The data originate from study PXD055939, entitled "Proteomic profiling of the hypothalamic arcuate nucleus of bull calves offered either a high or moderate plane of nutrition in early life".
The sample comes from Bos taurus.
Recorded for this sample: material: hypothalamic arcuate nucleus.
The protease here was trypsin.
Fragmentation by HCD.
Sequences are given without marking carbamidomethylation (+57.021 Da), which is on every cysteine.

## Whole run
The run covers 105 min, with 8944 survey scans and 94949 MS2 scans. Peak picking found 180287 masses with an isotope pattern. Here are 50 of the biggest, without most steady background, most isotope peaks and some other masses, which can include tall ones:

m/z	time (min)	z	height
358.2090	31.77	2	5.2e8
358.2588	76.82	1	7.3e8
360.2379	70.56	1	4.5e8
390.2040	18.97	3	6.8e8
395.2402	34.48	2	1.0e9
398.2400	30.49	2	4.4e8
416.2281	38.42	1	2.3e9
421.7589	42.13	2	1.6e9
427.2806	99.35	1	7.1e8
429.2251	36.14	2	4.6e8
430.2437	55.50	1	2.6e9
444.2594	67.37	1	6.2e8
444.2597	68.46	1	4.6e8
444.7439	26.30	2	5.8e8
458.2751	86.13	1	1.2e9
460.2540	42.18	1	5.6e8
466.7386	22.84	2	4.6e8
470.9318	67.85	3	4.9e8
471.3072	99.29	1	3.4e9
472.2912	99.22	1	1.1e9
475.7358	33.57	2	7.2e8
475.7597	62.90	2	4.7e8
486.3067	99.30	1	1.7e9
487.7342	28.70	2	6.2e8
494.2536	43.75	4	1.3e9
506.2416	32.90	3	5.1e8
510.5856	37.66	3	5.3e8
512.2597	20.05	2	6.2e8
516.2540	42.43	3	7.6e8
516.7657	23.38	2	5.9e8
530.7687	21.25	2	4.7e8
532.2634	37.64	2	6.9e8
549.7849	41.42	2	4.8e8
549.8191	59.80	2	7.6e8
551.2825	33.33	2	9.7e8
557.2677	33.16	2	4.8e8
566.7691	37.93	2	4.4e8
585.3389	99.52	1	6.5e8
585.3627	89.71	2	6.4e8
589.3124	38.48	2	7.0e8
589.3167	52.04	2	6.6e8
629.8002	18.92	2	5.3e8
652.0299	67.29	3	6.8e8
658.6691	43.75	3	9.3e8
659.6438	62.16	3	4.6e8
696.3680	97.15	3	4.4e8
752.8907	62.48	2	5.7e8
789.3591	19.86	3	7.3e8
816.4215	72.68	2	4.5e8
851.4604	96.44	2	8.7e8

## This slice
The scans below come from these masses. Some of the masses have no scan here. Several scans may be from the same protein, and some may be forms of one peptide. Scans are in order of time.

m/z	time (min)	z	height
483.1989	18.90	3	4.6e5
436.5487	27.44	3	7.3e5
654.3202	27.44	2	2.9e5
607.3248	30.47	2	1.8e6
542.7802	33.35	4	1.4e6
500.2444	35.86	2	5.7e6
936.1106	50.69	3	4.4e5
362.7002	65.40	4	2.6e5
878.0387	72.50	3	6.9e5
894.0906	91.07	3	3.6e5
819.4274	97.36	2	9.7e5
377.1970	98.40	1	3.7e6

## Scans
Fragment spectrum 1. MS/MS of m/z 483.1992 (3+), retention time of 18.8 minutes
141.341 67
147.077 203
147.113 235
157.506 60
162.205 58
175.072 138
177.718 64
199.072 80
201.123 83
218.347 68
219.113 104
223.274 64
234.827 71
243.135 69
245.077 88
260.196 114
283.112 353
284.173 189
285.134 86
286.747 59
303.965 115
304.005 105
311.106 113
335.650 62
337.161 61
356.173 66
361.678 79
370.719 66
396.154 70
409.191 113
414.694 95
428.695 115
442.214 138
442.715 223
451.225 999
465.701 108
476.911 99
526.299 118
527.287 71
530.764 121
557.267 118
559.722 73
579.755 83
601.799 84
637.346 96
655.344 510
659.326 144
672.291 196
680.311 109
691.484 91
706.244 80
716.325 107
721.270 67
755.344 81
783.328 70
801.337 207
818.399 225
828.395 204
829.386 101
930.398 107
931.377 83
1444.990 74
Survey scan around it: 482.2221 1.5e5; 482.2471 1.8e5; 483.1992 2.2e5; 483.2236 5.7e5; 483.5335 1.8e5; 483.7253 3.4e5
Top hit: SSDDLEEDTGDHK (0.99)
What each peak is:
147.077: a2
147.113: y1
175.072: b2
284.173: y2
465.701: y8^2+
557.267: y5
579.755: y10^2+
672.291: y6
783.328: y7-18
801.337: y7
930.398: y8

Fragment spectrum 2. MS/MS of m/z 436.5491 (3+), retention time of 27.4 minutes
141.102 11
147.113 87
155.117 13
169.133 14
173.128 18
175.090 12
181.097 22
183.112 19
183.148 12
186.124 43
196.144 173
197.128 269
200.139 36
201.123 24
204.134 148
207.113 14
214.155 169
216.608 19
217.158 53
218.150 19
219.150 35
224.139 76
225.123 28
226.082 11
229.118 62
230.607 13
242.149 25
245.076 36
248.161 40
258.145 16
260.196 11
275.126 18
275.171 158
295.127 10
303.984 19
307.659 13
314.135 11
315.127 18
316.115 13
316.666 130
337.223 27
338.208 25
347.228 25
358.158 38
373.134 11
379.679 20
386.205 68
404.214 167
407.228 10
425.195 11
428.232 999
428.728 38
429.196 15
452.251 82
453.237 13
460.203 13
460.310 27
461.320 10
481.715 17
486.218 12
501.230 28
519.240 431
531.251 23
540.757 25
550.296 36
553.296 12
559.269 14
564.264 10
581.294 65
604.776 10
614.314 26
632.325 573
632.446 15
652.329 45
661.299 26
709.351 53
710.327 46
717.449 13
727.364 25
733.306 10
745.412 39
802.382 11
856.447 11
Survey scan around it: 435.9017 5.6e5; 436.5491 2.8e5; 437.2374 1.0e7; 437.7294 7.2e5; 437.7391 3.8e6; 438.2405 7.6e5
Top hit: VFVCDKPEDAK (0.90)
What each peak is:
147.113: y1
200.139: y2-18
201.123: y2-17
218.150: y2
219.150: a2
481.715: y8^2+
531.251: y9^2+
559.269: y5
604.776: y10^2+
802.382: y7
Probable co-eluting peptide: HHGQEGSILVTK, charge 3, m/z 435.90; its peaks: y2 248.161, b2 275.126, y3 347.228, b4 460.203, y4 460.310, y7 717.449

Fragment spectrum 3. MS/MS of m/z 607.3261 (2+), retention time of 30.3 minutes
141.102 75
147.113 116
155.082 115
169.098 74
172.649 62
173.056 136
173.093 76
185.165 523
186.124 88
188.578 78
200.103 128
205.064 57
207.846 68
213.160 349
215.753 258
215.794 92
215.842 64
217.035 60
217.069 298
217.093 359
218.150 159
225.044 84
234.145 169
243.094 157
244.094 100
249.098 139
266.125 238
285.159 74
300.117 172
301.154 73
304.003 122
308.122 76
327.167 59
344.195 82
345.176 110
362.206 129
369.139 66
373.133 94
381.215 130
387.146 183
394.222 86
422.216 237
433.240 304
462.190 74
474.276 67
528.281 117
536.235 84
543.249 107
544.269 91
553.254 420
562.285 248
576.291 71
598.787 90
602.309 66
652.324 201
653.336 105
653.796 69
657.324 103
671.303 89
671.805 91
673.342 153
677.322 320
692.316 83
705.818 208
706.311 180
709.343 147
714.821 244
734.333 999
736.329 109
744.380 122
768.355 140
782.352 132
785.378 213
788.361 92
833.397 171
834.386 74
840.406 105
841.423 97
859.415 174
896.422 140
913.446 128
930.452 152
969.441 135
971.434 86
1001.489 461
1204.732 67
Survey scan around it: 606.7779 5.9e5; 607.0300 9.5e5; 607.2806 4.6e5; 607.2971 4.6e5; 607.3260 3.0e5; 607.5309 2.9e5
Top hit: VLAADAAEQTPK (0.99)
What each peak is:
147.113: y1
185.165: a2
213.160: b2
602.309: y5
859.415: y8
930.452: y9
1001.489: y10

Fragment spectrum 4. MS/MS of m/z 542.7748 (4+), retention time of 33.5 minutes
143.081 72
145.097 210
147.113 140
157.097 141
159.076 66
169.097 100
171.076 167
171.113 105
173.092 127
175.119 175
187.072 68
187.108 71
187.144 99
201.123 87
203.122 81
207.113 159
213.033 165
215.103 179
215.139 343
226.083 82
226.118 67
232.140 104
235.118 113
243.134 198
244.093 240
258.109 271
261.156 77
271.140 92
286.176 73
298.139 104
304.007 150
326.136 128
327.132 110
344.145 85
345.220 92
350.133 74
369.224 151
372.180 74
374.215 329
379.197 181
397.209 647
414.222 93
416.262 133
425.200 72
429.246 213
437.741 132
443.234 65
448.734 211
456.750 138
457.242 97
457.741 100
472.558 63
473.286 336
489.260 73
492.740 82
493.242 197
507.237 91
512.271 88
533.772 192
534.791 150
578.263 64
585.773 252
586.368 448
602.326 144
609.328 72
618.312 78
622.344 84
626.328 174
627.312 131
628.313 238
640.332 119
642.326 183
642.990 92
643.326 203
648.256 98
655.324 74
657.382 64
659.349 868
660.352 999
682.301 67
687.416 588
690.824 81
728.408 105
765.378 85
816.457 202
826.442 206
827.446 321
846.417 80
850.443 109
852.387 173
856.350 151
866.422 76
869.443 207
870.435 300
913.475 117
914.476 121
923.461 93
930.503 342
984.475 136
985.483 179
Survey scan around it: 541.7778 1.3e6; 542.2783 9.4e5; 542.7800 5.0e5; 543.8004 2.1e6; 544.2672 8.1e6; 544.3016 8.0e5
Top hit: IEPHHTAVLGEGDSVHVENK (0.90)
What each peak is:
147.113: y1
215.139: a2
243.134: b2
261.156: y2
443.234: b8^2+
489.260: y4
492.740: y9^2+
585.773: y11^2+
626.328: y5
642.326: y12^2+
846.417: y16^2+
984.475: y9

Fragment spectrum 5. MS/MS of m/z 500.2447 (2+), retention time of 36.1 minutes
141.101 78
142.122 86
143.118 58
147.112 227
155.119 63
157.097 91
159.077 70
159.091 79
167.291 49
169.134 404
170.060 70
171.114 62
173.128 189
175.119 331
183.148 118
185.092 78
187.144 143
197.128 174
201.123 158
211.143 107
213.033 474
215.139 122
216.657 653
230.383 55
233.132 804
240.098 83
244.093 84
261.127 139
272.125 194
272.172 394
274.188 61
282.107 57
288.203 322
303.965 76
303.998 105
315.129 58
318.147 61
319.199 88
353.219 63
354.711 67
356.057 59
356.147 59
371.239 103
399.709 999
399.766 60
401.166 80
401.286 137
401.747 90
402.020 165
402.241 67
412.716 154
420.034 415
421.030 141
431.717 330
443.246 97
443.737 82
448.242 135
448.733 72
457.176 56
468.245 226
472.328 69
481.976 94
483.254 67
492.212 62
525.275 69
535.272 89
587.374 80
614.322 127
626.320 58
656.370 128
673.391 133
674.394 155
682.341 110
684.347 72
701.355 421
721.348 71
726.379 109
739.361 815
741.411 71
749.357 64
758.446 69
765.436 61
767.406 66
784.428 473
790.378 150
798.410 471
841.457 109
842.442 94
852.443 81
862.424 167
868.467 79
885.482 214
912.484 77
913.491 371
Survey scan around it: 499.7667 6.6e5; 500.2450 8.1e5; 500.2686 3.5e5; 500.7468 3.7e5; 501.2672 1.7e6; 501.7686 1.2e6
Top hit: M(+15.99)IGFSETAK (0.99)
What each peak is:
147.112: y1
197.128: b2-64
201.123: y2-17
233.132: a2
261.127: b2
318.147: b3
319.199: y3
448.242: y4
468.245: precursor-64^2+
535.272: y5
682.341: y6
721.348: y7-18
739.361: y7
852.443: y8

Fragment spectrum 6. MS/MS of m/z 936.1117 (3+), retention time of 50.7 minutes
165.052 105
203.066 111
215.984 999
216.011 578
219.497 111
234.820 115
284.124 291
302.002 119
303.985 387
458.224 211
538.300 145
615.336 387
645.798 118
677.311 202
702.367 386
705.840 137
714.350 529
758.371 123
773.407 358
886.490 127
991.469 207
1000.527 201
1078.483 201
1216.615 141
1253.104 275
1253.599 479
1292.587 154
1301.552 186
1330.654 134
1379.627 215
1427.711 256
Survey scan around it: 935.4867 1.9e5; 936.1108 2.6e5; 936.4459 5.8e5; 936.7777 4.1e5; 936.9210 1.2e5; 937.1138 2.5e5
Top hit: DSVPVQGHQSQESPNSENLASPLEEK (0.90)
What each peak is:
203.066: b2
284.124: b3-18
615.336: y5
702.367: y6
705.840: y13-17^2+
714.350: y13^2+
773.407: y7
886.490: y8
1000.527: y9
1216.615: y11
1253.104: y23^2+
1253.599: y23^2+ 13C
1292.587: b12
1330.654: y12
1379.627: b13
1427.711: y13

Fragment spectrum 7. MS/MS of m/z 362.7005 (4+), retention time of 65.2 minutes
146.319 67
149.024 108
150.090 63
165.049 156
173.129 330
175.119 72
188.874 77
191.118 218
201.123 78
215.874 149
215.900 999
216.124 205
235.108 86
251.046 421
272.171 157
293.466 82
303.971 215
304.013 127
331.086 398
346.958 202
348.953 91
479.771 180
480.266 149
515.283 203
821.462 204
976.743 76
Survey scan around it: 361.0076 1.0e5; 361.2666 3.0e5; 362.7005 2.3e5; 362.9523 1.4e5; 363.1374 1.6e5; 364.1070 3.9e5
Top hit: AFSIAHDALHIPR (0.90)
What each peak is:
175.119: y1
191.118: a2
272.171: y2
515.283: y9^2+
821.462: y7

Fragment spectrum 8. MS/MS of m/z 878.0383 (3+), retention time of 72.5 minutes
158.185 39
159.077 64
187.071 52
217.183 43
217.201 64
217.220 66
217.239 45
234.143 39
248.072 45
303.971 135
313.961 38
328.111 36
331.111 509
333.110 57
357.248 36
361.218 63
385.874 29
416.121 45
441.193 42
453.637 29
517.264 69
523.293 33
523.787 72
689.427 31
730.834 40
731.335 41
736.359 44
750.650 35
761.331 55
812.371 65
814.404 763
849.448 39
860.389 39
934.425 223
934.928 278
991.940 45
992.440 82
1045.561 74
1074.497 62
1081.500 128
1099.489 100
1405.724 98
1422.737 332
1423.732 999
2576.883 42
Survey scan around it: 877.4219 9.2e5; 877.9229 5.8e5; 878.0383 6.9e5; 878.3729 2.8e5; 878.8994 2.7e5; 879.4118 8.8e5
Top hit: DASCSQDPFYSADLHFEGSPGESK as its M+1 isotope (0.90)
What each peak is:
159.077: a2
187.071: b2
234.143: y2
416.121: b4-18
517.264: y5
730.834: y14^2+
731.335: y14^2+ 13C
812.371: y15^2+
934.425: y17^2+
934.928: y17^2+ 13C
991.940: y18^2+
992.440: y18^2+ 13C
1074.497: y10
1099.489: y20^2+

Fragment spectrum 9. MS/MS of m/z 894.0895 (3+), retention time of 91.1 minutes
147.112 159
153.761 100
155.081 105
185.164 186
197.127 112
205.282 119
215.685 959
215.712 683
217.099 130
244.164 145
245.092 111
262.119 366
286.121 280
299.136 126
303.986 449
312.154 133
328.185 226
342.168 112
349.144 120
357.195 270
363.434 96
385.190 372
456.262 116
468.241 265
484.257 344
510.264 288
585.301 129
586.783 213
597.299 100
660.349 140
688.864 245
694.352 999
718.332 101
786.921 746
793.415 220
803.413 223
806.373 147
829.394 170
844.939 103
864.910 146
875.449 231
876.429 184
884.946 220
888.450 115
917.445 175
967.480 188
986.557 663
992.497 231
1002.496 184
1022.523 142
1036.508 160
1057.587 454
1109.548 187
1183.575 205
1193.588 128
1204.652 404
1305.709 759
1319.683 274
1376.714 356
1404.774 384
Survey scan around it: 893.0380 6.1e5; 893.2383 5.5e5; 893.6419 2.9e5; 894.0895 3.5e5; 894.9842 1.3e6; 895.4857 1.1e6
Top hit: FNSDLIDFASTSQAFNEVPSPHEK (0.90)
What each peak is:
147.112: y1
245.092: b2-17
262.119: b2
510.264: y4
597.299: y5
694.352: y6
793.415: y7
829.394: y15^2+
864.910: y16^2+
1036.508: y9
1183.575: y10

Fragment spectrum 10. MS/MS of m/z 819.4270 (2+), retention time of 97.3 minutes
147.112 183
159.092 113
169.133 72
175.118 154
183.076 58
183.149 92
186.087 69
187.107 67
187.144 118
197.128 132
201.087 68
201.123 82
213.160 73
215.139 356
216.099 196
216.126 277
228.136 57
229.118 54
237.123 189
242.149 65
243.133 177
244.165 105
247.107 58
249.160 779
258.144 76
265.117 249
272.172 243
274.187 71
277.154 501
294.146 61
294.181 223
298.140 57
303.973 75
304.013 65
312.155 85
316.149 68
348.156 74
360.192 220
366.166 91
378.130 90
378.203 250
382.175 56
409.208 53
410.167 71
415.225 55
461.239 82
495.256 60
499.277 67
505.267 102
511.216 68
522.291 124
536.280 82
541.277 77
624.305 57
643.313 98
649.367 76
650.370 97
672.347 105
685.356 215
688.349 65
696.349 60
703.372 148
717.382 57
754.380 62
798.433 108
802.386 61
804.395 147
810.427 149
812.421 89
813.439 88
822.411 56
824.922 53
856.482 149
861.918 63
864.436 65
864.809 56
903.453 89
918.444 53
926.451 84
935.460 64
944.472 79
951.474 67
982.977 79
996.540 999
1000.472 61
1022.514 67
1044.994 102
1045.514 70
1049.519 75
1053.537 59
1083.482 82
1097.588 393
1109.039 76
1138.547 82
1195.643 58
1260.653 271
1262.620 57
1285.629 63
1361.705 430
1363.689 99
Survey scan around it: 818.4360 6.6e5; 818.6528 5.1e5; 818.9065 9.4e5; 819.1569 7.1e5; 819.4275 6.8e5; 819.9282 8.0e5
Top hit: IYTYTPTLYLDFK (0.99)
What each peak is:
147.112: y1
187.144: internal-TL-28
197.128: internal-TL-18
201.123: internal-LD-28
215.139: internal-TL
229.118: internal-LD
237.123: internal-YT-28
247.107: internal-YT-18
249.160: a2
265.117: internal-YT
277.154: b2
294.181: y2
348.156: internal-TYT-18
360.192: b3-18
366.166: internal-TYT
378.203: b3
409.208: y3
505.267: y4-17
522.291: y4
624.305: b5-18
672.347: y11-18^2+
685.356: y5
754.380: y12-17^2+
798.433: y6
810.427: precursor-18^2+
822.411: b7-18
996.540: y8
1097.588: y9
1260.653: y10
1361.705: y11

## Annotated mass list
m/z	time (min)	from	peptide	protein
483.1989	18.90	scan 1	SSDDLEEDTGDHK	CLMN
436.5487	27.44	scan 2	VFVCDKPEDAK	CLMN
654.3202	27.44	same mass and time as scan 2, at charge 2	VFVCDKPEDAK	CLMN
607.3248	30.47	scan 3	VLAADAAEQTPK	CLMN
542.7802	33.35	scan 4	IEPHHTAVLGEGDSVHVENK	PIR
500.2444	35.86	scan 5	M(+15.99)IGFSETAK	NSF
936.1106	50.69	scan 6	DSVPVQGHQSQESPNSENLASPLEEK	CLMN
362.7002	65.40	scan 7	AFSIAHDALHIPR	CLMN
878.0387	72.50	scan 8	DASCSQDPFYSADLHFEGSPGESK as its M+1 isotope	CLMN
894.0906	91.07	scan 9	FNSDLIDFASTSQAFNEVPSPHEK	CLMN
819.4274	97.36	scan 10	IYTYTPTLYLDFK	PIR
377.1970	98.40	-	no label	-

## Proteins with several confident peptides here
- Scans 1, 2, 3, 6, 7, 8 and 9: 7 peptides of Calmin (CLMN, A0A3Q1M7W6). These scans cover residues 303-315, 403-413, 488-511, 520-531, 626-649, 885-910 and 943-955 of its 1089 residues.
- Scans 4 and 10: 2 peptides of Pirin (PIR, A6QQH1). These scans cover residues 162-174 and 211-230 of its 289 residues.